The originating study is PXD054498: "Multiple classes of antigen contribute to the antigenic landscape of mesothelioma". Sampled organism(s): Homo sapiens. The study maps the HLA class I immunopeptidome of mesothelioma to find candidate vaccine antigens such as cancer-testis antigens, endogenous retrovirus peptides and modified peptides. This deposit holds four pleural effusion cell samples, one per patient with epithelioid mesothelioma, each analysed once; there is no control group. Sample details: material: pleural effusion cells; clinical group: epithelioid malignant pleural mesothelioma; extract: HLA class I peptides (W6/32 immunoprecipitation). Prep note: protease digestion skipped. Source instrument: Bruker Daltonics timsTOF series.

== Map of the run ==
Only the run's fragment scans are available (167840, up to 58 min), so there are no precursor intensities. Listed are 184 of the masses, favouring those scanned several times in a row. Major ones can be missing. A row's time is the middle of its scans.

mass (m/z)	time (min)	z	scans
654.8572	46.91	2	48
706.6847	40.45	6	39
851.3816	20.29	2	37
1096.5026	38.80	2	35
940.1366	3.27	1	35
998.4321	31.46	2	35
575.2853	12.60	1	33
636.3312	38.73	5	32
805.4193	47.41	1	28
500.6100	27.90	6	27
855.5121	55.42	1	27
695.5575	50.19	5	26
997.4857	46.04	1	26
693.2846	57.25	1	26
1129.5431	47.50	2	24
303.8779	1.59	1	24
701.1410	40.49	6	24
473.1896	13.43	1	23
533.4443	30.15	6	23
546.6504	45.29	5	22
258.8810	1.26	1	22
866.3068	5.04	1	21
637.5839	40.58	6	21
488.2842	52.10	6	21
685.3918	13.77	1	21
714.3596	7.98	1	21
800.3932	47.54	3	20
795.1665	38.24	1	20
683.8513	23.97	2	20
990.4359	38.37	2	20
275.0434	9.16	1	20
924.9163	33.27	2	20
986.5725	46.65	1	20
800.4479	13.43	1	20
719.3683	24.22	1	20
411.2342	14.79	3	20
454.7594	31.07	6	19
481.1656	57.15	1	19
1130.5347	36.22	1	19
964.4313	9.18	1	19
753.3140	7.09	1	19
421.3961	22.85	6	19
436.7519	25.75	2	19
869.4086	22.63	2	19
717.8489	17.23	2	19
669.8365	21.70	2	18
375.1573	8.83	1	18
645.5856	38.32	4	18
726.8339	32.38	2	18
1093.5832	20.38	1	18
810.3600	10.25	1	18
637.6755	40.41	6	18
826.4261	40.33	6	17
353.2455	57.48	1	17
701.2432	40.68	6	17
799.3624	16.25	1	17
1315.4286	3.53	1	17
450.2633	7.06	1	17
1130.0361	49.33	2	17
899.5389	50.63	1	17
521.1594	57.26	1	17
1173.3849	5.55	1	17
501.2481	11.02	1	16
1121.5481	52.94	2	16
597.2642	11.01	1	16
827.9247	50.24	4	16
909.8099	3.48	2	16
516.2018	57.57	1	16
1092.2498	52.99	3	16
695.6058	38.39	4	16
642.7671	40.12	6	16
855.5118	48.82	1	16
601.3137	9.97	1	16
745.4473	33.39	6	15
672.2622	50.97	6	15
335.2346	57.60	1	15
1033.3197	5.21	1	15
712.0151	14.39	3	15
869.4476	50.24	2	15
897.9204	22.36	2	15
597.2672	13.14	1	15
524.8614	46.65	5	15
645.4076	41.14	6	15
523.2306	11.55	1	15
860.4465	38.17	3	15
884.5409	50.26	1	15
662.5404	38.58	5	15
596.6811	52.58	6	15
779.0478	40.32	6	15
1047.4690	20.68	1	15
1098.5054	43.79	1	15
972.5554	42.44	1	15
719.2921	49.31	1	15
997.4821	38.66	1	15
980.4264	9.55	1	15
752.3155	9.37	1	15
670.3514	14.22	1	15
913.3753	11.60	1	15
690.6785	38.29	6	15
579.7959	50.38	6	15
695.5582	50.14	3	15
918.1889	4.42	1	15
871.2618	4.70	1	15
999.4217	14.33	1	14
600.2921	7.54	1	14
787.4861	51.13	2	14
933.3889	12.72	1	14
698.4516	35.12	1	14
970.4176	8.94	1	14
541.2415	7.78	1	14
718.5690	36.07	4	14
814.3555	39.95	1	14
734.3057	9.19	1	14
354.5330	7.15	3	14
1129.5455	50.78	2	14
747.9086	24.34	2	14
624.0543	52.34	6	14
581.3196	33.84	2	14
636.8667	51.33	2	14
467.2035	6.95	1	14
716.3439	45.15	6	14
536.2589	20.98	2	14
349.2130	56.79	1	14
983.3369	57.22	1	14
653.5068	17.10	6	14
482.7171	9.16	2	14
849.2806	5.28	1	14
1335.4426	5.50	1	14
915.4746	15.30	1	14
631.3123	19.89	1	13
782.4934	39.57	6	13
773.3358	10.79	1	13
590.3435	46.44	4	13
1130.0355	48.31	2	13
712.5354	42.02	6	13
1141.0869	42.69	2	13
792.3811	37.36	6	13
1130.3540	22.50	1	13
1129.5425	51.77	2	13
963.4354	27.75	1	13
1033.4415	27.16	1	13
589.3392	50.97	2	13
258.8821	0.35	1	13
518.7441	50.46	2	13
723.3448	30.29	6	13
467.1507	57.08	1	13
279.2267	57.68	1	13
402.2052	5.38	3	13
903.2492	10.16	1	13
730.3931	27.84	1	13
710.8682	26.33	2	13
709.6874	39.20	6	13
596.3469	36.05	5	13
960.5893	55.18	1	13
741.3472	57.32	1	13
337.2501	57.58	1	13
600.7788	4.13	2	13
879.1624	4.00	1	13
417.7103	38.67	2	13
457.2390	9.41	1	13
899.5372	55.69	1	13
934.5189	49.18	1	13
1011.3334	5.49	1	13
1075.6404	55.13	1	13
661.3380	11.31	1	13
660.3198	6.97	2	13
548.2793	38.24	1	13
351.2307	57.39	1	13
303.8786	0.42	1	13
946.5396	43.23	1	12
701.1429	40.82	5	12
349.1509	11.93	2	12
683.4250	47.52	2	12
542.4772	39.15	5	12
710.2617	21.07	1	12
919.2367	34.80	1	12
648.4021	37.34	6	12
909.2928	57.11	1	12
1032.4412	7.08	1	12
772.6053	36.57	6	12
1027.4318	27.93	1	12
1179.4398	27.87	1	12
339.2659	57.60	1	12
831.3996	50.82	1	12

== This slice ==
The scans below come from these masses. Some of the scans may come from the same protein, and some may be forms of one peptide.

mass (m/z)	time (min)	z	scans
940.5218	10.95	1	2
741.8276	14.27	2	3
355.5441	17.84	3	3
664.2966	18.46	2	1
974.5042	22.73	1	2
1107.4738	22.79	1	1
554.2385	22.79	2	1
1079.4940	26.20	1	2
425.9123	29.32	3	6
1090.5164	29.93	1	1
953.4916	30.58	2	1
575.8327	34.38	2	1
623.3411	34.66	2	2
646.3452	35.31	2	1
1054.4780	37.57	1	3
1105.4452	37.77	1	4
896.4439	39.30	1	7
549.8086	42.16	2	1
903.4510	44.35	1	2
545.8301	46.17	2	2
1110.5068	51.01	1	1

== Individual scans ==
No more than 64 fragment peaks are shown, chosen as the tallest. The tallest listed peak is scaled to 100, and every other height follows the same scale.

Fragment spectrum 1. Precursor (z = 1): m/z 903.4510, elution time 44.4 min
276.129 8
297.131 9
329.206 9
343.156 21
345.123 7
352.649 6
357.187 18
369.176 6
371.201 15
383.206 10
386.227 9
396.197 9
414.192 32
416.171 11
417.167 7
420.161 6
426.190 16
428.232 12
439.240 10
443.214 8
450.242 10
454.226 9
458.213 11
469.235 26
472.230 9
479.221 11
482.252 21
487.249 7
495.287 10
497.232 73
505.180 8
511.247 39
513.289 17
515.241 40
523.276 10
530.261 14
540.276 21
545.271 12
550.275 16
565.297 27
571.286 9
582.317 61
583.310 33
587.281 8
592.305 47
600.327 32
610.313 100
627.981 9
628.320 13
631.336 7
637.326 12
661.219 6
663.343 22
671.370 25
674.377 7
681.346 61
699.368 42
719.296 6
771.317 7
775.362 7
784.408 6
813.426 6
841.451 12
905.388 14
Annotation:
b7-H2O: 610.31
b6-H2O: 497.23
b8-H2O: 681.35
b6: 515.24
a7: 600.33
b5: 414.19
b4: 343.16
y3-H2O: 371.20
b7: 628.32
y2: 276.13
a6: 487.25
First choice: DAGVATLAW, probability 99%

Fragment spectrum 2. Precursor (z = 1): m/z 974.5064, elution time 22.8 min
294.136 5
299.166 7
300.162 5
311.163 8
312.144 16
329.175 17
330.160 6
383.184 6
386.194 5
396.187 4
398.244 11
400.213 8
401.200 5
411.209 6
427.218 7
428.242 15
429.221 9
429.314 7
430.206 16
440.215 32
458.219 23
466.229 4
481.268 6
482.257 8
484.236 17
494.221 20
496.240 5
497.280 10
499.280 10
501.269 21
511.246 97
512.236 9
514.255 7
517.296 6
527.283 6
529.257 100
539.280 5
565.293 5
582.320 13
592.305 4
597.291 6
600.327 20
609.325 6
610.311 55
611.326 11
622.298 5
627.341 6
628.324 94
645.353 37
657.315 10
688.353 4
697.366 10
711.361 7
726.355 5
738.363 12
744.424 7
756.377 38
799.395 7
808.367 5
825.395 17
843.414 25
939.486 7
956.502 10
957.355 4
Annotation:
b5: 529.26
b5-H2O: 511.25
b6: 628.32
b6-H2O: 610.31
b7: 756.38
y6: 645.35
b4-H2O: 440.22
b8: 843.41
b4: 458.22
a5: 501.27
a6: 600.33
y3-H2O: 329.18
b8-H2O: 825.40
y4-H2O: 428.24
b7-H2O: 738.36
y5-H2O: 499.28
parent-H2O: 956.50
y4-NH3: 429.22
b5-NH3: 512.24
internal TVQA: 400.21
internal VQA: 299.17
y7: 744.42
y5: 517.30
b3: 330.16
y6-H2O: 627.34
internal AVQS: 386.19
First choice: ETVQAVQSL, probability 99%

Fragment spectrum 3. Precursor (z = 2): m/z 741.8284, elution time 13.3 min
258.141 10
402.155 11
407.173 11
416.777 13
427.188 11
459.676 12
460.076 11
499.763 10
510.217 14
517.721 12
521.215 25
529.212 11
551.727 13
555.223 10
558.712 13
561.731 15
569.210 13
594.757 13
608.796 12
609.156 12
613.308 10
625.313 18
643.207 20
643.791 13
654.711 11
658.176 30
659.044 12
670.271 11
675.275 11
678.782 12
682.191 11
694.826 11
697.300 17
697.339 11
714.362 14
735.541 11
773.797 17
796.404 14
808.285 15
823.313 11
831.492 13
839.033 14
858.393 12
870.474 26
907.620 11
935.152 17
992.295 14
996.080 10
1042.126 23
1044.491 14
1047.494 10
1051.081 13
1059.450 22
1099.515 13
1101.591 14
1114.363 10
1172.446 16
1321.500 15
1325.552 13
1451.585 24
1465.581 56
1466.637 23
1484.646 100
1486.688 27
Annotation: no ion series assigned
First choice: no reliable match

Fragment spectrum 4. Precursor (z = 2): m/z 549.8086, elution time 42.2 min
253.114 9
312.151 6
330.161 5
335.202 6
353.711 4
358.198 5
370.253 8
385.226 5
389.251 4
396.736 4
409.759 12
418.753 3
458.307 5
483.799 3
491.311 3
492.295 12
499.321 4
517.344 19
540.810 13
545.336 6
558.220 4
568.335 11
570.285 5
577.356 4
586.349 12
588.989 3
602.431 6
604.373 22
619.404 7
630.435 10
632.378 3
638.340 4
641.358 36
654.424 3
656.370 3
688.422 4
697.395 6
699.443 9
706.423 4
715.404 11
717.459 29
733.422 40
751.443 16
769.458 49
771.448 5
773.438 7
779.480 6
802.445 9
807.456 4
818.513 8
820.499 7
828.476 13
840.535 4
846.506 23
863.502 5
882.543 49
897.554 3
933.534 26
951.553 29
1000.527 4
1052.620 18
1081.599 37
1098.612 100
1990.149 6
Annotation:
parent: 1098.61
y7: 882.54
y6: 769.46
b6: 733.42
y5: 641.36
b8: 933.53
b7: 846.51
internal LKKF: 517.34
y6-H2O: 751.44
b7-H2O: 828.48
parent-H2O++: 540.81
y8++: 492.30
b5: 586.35
b5-H2O: 568.34
b6-H2O: 715.40
y2: 253.11
a7: 818.51
b3-H2O: 312.15
b6-H2O++: 358.20
b3: 330.16
y6++: 385.23
internal KFL: 389.25
y8-NH3++: 483.80
First choice: DTLKKFLSF, probability 99%

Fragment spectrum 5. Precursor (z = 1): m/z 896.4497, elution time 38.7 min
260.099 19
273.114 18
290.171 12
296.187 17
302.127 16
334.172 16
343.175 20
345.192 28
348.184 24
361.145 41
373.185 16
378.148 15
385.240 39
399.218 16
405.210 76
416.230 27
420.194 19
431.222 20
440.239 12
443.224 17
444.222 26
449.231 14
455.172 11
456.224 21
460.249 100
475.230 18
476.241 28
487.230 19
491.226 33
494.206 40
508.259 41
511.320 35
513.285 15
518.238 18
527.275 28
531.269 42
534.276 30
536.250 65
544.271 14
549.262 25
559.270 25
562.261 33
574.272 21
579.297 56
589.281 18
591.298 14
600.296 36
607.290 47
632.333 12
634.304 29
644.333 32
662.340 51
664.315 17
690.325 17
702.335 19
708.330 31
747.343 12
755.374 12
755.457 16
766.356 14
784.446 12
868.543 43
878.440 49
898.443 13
Annotation:
b4: 405.21
b5: 536.25
a6: 579.30
y7: 662.34
parent-H2O: 878.44
b6: 607.29
y6-H2O: 531.27
a5: 508.26
internal GMAT: 361.15
y7-H2O: 644.33
b7: 708.33
y6: 549.26
b3: 348.18
internal GMA: 260.10
b5-H2O: 518.24
b6-H2O: 589.28
b7-H2O: 690.33
internal LGMA: 373.19
internal YLG: 334.17
b8-H2O: 747.34
y3: 290.17
First choice: AYLGMATGI, probability 99%

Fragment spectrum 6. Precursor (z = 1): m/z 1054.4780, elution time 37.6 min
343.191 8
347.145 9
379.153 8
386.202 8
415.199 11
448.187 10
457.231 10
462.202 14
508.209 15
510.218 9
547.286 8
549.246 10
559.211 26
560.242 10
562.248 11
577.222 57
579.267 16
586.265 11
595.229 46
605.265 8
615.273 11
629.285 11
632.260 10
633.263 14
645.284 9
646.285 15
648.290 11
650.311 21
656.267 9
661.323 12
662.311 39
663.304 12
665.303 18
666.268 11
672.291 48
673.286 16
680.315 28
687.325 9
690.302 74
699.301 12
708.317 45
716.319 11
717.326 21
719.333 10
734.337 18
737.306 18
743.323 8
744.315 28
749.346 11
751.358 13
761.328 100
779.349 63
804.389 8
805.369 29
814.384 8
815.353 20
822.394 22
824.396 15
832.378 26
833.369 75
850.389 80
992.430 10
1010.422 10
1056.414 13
Annotation:
b7-H2O: 761.33
b8: 850.39
b8-NH3: 833.37
b6-H2O: 690.30
b7: 779.35
b5-H2O: 577.22
b5: 595.23
b6: 708.32
a6: 680.32
b8-H2O: 832.38
a8: 822.39
b4: 508.21
y7: 824.40
a7: 751.36
y6: 661.32
y5: 547.29
internal SLAA: 343.19
internal NSLA: 386.20
internal TYN: 379.15
First choice: ETYNSLAAW, probability 99%

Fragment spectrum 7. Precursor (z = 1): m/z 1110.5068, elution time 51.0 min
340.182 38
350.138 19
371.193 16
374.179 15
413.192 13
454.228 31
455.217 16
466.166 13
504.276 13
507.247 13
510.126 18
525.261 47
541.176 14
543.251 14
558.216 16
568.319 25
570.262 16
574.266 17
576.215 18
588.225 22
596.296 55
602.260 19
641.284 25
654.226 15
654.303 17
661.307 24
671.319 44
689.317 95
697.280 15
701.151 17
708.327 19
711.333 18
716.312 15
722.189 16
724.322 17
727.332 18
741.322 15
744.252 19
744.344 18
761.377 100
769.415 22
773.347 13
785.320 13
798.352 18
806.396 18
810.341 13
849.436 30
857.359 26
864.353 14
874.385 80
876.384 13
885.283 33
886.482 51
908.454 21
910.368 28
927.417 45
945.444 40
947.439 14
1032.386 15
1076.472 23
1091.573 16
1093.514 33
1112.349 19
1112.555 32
Annotation:
y7: 761.38
b6: 689.32
b8: 874.39
internal PELNA: 525.26
b9-H2O: 927.42
b6-H2O: 671.32
b9: 945.44
internal PEL: 340.18
parent-NH3: 1093.51
internal PELN: 454.23
b8-NH3: 857.36
y8: 908.45
b3: 350.14
y7-NH3: 744.34
b5: 576.22
b5-H2O: 558.22
b7-H2O: 785.32
First choice: DSFPELNAAF, probability 95%

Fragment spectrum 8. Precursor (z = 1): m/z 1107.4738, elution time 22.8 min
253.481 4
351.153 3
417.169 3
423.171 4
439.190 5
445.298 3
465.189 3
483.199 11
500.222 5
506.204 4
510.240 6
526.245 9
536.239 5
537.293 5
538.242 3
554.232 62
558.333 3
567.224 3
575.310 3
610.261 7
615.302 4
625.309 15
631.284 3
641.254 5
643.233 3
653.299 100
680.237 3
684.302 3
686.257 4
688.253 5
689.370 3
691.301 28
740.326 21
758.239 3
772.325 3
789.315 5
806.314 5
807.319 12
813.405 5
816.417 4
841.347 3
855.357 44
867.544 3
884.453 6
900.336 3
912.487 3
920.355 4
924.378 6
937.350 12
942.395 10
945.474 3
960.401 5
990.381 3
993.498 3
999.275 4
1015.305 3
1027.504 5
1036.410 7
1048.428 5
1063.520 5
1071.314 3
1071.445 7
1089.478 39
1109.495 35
Annotation:
b6: 653.30
b5: 554.23
b8: 855.36
parent-H2O: 1089.48
y6: 691.30
b7: 740.33
a6: 625.31
y8: 937.35
internal VMDH: 483.20
b9: 942.40
y9: 1036.41
b9-H2O: 924.38
b5-H2O: 536.24
y7: 806.31
internal DHVS: 439.19
b4: 417.17
First choice: AVMDHVSDSF, probability 99%

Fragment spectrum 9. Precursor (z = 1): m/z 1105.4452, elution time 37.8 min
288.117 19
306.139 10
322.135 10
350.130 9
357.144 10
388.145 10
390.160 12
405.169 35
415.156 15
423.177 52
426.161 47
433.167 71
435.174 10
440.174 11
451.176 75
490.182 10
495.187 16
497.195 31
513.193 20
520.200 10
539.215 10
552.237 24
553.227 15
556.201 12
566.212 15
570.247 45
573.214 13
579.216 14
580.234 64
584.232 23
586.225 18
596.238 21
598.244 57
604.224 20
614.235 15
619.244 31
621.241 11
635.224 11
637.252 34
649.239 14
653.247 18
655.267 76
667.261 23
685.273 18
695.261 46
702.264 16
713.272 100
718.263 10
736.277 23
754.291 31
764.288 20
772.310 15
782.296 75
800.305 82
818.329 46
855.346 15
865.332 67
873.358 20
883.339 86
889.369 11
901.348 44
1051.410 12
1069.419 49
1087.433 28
Annotation:
b6: 713.27
b8-H2O: 883.34
b7: 800.31
y5: 655.27
b4: 451.18
b7-H2O: 782.30
b4-H2O: 433.17
b5-H2O: 580.23
b5: 598.24
a4: 423.18
internal YFD: 426.16
y6: 818.33
b6-H2O: 695.26
a5: 570.25
b8: 901.35
y5-H2O: 637.25
internal AYFD: 497.20
parent-H2O: 1087.43
internal YFDS: 513.19
a8: 873.36
b3: 288.12
a6: 685.27
a7: 772.31
y7: 889.37
y4-H2O: 490.18
y2: 306.14
internal SAY: 322.14
internal FDS: 350.13
First choice: ESAYFDSTW, probability 99%

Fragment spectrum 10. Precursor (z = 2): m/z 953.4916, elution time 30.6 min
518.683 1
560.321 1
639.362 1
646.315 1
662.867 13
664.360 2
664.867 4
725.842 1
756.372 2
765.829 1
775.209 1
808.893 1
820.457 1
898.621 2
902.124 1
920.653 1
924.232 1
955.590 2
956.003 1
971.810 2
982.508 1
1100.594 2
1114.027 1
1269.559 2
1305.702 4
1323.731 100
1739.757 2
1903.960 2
Annotation:
b13: 1323.73
b13-H2O: 1305.70
First choice: [-17.0265]-QDGSVLKVTNKGLASYKD, probability 35% / PNIDREKAM[+15.9949]SRPILYS, probability 25%

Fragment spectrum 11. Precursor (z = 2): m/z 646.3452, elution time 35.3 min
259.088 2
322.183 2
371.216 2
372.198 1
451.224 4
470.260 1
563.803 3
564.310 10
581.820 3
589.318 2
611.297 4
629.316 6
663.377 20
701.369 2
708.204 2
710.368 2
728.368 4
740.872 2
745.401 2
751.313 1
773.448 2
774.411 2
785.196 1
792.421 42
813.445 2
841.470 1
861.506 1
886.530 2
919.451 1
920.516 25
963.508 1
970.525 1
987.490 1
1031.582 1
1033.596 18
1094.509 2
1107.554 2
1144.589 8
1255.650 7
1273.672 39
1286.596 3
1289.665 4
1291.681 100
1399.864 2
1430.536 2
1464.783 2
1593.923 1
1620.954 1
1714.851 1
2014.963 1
Annotation:
parent: 1291.68
y6: 792.42
y7: 920.52
y5: 663.38
y8: 1033.60
y4: 564.31
b5: 629.32
b5-H2O: 611.30
b6: 728.37
y3: 451.22
y9++: 581.82
b9++: 563.80
y6-H2O: 774.41
b2: 259.09
b6-H2O: 710.37
y2: 322.18
b8: 970.53
b7: 841.47
First choice: EELKEVIERF, probability 99%

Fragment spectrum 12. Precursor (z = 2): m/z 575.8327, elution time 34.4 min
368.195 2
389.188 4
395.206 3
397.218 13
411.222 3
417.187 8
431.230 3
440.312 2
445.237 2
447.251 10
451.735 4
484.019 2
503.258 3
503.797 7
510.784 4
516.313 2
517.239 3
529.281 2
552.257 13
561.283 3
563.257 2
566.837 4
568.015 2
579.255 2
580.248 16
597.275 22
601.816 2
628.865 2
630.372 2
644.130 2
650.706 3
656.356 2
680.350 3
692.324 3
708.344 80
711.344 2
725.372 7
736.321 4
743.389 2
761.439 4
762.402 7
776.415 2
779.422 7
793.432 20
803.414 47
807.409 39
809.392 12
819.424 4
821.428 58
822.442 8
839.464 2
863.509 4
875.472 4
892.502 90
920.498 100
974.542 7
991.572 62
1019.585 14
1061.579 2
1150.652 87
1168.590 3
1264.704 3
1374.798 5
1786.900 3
Annotation:
b7: 920.50
a7: 892.50
parent: 1150.65
b5: 708.34
a8: 991.57
b6: 821.43
b6-H2O: 803.41
a6: 793.43
b4: 580.25
b8: 1019.59
a4: 552.26
b3: 417.19
b6 iso1: 822.44
parent-H2O++: 566.84
a3: 389.19
y7: 863.51
b7-H2O++: 451.74
a5: 680.35
b6++: 411.22
First choice: MREYKLVVL, probability 99%

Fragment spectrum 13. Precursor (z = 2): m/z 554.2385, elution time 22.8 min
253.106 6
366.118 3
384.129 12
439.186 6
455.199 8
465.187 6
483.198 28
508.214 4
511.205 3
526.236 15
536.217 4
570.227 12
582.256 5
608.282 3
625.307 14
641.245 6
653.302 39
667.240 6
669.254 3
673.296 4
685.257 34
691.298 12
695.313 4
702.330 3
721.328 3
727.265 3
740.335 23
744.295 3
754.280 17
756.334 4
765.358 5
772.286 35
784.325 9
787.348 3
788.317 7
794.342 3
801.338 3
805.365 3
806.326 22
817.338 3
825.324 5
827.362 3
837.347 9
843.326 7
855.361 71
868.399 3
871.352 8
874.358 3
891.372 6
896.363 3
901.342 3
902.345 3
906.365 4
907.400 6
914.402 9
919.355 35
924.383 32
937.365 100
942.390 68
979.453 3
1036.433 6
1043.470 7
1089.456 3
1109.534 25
Same neutral mass as scan 8, in a different charge state and at about the same time. The peaks in common include scan 8's b6, b7, b8, b9, y6, y7, y8 and y9.
Annotation:
y8: 937.37
b8: 855.36
b9: 942.39
b6: 653.30
y8-H2O: 919.36
b9-H2O: 924.38
internal VMDH: 483.20
b7: 740.34
y7: 806.33
a6: 625.31
internal MDH: 384.13
y6: 691.30
a9: 914.40
b8-H2O: 837.35
y7-H2O: 788.32
internal DHVS: 439.19
y9: 1036.43
a8: 827.36
First choice: AVMDHVSDSF, probability 99%

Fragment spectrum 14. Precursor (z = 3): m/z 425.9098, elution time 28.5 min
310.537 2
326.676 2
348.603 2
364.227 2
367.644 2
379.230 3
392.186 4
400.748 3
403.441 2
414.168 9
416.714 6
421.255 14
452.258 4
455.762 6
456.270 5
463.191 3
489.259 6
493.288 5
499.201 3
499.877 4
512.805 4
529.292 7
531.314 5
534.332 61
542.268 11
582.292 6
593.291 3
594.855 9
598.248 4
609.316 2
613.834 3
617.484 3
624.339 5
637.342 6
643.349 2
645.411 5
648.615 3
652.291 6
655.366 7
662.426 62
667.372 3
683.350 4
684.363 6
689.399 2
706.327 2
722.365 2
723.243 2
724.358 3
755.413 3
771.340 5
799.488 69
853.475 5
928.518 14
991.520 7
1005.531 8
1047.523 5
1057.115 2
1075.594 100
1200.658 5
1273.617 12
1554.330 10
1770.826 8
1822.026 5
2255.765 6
Annotation:
y8: 1075.59
y6: 799.49
y5: 662.43
y4: 534.33
y7: 928.52
y3: 421.26
internal FEHK: 542.27
internal FEH: 414.17
y9++: 594.86
y8-H2O++: 529.29
y7-H2O++: 455.76
y5-NH3: 645.41
y7-H2O++ iso1: 456.27
b6-H2O: 724.36
First choice: SIFEHKIVFR, probability 99%

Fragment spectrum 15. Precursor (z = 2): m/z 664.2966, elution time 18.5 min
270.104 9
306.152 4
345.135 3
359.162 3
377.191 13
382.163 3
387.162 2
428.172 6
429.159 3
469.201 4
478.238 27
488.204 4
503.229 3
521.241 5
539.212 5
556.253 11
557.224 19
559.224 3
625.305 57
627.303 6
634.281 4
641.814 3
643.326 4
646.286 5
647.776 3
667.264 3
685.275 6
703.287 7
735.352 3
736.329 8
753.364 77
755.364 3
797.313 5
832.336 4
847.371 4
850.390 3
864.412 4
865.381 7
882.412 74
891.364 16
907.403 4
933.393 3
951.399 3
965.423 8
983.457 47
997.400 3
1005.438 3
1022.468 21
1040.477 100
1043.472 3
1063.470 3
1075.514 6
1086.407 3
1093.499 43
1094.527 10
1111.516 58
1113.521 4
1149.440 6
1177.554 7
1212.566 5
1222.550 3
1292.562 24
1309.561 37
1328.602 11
Annotation:
y9: 1040.48
y6: 753.36
y7: 882.41
y10: 1111.52
y5: 625.31
y8: 983.46
y10-H2O: 1093.50
y4: 478.24
b10: 1022.47
b6-H2O: 557.22
y3: 377.19
y10++: 556.25
b3-H2O: 270.10
y6-NH3: 736.33
y8-H2O: 965.42
b7: 703.29
y7-NH3: 865.38
b7-H2O: 685.28
b5-H2O: 428.17
y11: 1212.57
b8-H2O: 832.34
y2: 306.15
y7-H2O: 864.41
b4: 345.14
b10-NH3: 1005.44
y6-H2O: 735.35
b9-H2O: 933.39
b9: 951.40
First choice: DTAGTEQFTAMR, probability 99%

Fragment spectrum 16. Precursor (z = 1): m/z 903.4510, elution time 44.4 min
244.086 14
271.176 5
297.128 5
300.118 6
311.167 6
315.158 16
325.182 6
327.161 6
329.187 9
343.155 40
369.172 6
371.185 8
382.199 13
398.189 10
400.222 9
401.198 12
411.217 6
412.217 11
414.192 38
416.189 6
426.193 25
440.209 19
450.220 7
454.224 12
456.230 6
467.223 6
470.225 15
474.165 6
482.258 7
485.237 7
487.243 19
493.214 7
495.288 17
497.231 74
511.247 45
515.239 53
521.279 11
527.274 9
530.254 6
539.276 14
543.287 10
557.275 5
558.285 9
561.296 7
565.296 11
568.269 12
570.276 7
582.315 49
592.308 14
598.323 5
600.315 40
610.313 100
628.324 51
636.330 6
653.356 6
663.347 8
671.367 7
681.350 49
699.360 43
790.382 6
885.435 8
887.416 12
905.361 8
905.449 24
Same precursor as scan 1 and at about the same time. Shared peaks include scan 1's b4, b5, b6 and b7.
Annotation:
b7-H2O: 610.31
b6-H2O: 497.23
b6: 515.24
b7: 628.32
b8-H2O: 681.35
b8: 699.36
b4: 343.16
b5: 414.19
a6: 487.24
a4: 315.16
b3: 244.09
y5-H2O: 543.29
parent-H2O: 885.44
y5: 561.30
a8: 671.37
First choice: DAGVATLAW, probability 99%

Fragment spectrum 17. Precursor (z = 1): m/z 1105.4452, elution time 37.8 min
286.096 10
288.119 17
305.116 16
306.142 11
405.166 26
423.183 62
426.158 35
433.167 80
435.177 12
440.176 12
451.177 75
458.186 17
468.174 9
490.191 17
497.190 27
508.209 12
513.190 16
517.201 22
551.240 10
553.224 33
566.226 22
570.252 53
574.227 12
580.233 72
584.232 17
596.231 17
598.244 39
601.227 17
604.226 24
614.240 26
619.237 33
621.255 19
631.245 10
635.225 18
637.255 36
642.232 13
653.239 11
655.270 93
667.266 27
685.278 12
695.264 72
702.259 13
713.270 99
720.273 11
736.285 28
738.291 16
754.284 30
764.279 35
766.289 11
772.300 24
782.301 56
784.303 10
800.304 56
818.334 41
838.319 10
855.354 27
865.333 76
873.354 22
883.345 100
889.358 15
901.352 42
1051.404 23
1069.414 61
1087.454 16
The same precursor as scan 9 and at about the same time. Recurring here: that scan's b5, b6, b7, b8, y2, y5, y6 and y7.
Annotation:
b8-H2O: 883.35
b6: 713.27
y5: 655.27
b4-H2O: 433.17
b4: 451.18
b5-H2O: 580.23
b6-H2O: 695.26
a4: 423.18
b7-H2O: 782.30
b7: 800.30
a5: 570.25
b8: 901.35
y6: 818.33
b5: 598.24
y5-H2O: 637.26
internal YFD: 426.16
a7: 772.30
a8: 873.35
b3: 288.12
y4-H2O: 490.19
parent-H2O: 1087.45
internal YFDS: 513.19
y7: 889.36
y4: 508.21
a6: 685.28
y2: 306.14
First choice: ESAYFDSTW, probability 99%

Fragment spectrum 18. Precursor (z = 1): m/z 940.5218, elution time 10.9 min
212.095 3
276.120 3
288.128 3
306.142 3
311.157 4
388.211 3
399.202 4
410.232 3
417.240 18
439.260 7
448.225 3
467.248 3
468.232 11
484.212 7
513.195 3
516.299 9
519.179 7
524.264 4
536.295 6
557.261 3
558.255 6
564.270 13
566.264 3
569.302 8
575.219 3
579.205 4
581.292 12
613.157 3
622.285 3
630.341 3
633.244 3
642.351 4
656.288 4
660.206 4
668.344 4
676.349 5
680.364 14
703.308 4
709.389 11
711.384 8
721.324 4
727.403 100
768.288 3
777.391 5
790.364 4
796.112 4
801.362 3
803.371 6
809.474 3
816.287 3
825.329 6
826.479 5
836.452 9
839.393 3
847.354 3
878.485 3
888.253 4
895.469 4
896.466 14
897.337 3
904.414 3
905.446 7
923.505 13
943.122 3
Annotation:
y7: 727.40
y4: 417.24
b7: 680.36
parent-NH3: 923.51
b6-NH3: 564.27
b6: 581.29
y5: 516.30
y8: 826.48
b8-NH3: 777.39
b5: 524.26
b3: 311.16
internal VPNV: 410.23
y6: 630.34
internal PN: 212.10
y8-NH3: 809.47
internal PNVGV: 467.25
First choice: NVPNVGVNK, probability 99%

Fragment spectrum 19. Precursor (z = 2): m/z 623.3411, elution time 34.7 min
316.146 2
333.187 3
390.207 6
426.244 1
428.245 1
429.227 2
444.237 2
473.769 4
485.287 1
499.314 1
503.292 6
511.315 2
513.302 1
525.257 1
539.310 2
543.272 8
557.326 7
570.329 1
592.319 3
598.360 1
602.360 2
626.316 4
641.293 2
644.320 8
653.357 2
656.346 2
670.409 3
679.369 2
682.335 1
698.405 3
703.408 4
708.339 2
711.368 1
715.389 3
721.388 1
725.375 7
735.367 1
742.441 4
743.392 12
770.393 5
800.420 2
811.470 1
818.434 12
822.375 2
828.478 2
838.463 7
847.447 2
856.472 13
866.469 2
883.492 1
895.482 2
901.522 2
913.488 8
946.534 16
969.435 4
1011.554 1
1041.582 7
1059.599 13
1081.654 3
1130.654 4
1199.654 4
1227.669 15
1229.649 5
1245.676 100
Annotation:
parent: 1245.68
y8: 946.53
b8: 856.47
y9: 1059.60
b7: 743.39
y7: 818.43
b6: 644.32
b5: 543.27
b9: 913.49
b7-H2O: 725.38
b8-H2O: 838.46
b10: 1041.58
y4: 503.29
y3: 390.21
y6: 703.41
y8++: 473.77
b6-H2O: 626.32
y10: 1130.65
y2: 333.19
a7: 715.39
y7-H2O: 800.42
a8: 828.48
b9-H2O: 895.48
internal DTVL: 429.23
internal KDTV: 444.24
y5: 602.36
internal DTV: 316.15
y4-H2O: 485.29
b5-H2O: 525.26
b4: 428.25
First choice: DAIKDTVLGKW, probability 99%

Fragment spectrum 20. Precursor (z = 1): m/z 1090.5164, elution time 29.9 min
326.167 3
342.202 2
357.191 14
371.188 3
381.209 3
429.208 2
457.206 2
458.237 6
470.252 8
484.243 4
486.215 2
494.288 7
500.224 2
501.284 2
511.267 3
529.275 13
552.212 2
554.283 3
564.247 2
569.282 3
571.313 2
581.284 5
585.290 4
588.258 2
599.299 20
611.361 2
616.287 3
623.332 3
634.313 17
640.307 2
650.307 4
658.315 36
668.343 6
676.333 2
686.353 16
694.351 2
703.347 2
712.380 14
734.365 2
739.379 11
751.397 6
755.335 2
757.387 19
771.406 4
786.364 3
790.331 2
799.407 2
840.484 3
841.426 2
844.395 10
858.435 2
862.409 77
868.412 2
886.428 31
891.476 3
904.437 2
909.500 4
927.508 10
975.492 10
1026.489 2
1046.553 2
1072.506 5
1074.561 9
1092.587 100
Annotation:
y7: 862.41
internal PMKTAE: 658.32
b8: 886.43
b7: 757.39
y5: 634.31
b6: 686.35
internal PMK: 357.19
internal PMKTA: 529.28
b7-H2O: 739.38
y8: 975.49
y7-H2O: 844.40
b6-H2O: 668.34
internal PMKT: 458.24
parent-H2O: 1072.51
b5: 585.29
b3: 326.17
b4: 457.21
b8-H2O: 868.41
a4: 429.21
a8: 858.44
First choice: DIPMKTAEW, probability 99%

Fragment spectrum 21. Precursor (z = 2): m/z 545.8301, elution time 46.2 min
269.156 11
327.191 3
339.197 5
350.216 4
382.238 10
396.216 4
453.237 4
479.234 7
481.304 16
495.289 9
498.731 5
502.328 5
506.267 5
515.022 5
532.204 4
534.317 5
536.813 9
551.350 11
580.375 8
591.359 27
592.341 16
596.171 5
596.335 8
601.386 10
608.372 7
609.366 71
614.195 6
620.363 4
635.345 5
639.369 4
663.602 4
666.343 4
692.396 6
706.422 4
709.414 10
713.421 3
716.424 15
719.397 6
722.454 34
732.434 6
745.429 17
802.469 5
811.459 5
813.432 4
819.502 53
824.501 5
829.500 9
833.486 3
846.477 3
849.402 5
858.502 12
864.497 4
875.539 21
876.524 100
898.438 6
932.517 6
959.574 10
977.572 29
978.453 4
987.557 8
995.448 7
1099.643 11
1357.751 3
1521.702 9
Annotation:
y8: 876.52
y5: 609.37
y7: 819.50
y6: 722.45
y9: 977.57
y4: 481.30
b6-H2O: 592.34
internal PIQVI: 551.35
y2: 269.16
b7: 709.41
b9: 959.57
y3: 382.24
parent-H2O++: 536.81
b7-NH3: 692.40
y7-NH3: 802.47
internal PIQ: 339.20
internal GPIQ: 396.22
internal VIH: 350.22
First choice: LTGPIQVIHL, probability 99%

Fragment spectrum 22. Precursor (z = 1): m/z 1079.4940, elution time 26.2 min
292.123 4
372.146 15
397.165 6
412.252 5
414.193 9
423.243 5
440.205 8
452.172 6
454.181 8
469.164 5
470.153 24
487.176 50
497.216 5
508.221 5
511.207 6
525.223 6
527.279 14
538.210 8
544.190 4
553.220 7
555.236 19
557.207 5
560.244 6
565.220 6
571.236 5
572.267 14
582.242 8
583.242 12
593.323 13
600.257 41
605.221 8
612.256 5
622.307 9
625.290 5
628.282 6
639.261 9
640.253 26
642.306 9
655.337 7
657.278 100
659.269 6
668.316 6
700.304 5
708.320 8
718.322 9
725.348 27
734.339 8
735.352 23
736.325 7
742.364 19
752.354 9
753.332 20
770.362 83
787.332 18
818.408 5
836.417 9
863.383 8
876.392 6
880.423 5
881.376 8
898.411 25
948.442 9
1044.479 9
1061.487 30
Annotation:
b6: 657.28
b7: 770.36
b4: 487.18
b5: 600.26
parent-H2O: 1061.49
b6-NH3: 640.25
b8: 898.41
b4-NH3: 470.15
b7-NH3: 753.33
a7: 742.36
b3: 372.15
a5: 572.27
y5: 593.32
b5-NH3: 583.24
internal QDLG: 414.19
y7: 836.42
b6-H2O: 639.26
b7-H2O: 752.35
b8-NH3: 881.38
b5-H2O: 582.24
b8-H2O: 880.42
internal LGIQ: 412.25
b4-H2O: 469.16
y7-H2O: 818.41
y2-H2O: 292.12
First choice: NEQDLGIQY, probability 99%
Probable second peptide in the scan: SEEITTGSAW, 1+, precursor 1080.48. Ions: b5 560.24, b7 718.32, y7 735.35, b9 876.39

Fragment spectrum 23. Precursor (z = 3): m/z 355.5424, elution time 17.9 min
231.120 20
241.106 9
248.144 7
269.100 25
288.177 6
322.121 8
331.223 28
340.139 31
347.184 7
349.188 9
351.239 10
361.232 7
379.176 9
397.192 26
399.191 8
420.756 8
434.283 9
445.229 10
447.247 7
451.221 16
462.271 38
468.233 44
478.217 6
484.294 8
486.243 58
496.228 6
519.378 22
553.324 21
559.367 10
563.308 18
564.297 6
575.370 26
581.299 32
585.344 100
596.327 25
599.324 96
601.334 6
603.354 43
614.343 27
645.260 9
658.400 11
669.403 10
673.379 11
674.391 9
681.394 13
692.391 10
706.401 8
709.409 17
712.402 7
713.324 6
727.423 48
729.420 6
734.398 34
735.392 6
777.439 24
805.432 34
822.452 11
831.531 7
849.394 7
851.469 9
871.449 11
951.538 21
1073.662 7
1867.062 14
Annotation: no ion series assigned
First choice: unidentified

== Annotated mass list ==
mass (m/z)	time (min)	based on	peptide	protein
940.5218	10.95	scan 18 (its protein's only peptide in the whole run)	NVPNVGVNK	BLVRA (rests on one peptide)
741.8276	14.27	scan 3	unknown	-
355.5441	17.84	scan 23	unknown	-
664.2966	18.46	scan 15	DTAGTEQFTAMR	RAP1A (or a close relative)
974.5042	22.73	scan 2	ETVQAVQSL	KAT6B (or a close relative)
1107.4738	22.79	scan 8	AVMDHVSDSF	CTNNA1
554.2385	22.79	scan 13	AVMDHVSDSF	CTNNA1
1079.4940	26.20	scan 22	NEQDLGIQY	CTNNA1
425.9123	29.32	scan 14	SIFEHKIVFR	SLC39A6
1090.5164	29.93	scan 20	DIPMKTAEW	SACS
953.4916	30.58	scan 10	[-17.0265]-QDGSVLKVTNKGLASYKD (only a guess)	KAT6B, if the peptide is right
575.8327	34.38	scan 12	MREYKLVVL	RAP1A (or a close relative)
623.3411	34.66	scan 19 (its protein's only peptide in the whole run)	DAIKDTVLGKW	UBFD1 (rests on one peptide)
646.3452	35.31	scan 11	EELKEVIERF	KMT5B
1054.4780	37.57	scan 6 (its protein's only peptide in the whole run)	ETYNSLAAW	RAB4B (rests on one peptide)
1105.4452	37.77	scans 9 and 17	ESAYFDSTW	SLC39A6
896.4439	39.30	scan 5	AYLGMATGI	SLC39A6
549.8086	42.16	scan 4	DTLKKFLSF	SACS
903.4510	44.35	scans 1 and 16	DAGVATLAW	SLC39A6
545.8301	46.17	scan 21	LTGPIQVIHL	FYB1
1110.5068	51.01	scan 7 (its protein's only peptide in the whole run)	DSFPELNAAF	HECTD2 (rests on one peptide)

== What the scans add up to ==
- Scans 1, 5, 9, 14, 16 and 17: 4 peptides of Zinc transporter ZIP6 (SLC39A6, Q13433). These scans cover residues 414-422, 589-597, 668-676 and 743-752 of its 755 residues.
- Scans 4 and 20: 2 peptides of Sacsin (SACS, Q9NZJ4). These scans cover residues 1425-1433 and 2954-2962 of its 4579 residues.
- Scans 8, 13 and 22: 2 peptides of Catenin alpha-1 (CTNNA1, P35221). These scans cover residues 169-177 and 385-394 of its 906 residues.
- Scans 12 and 15: 2 peptides of Ras-related protein Rap-1A (RAP1A, P62834). These scans cover residues 1-9 and 57-68 of its 184 residues. Each could also come from a close relative.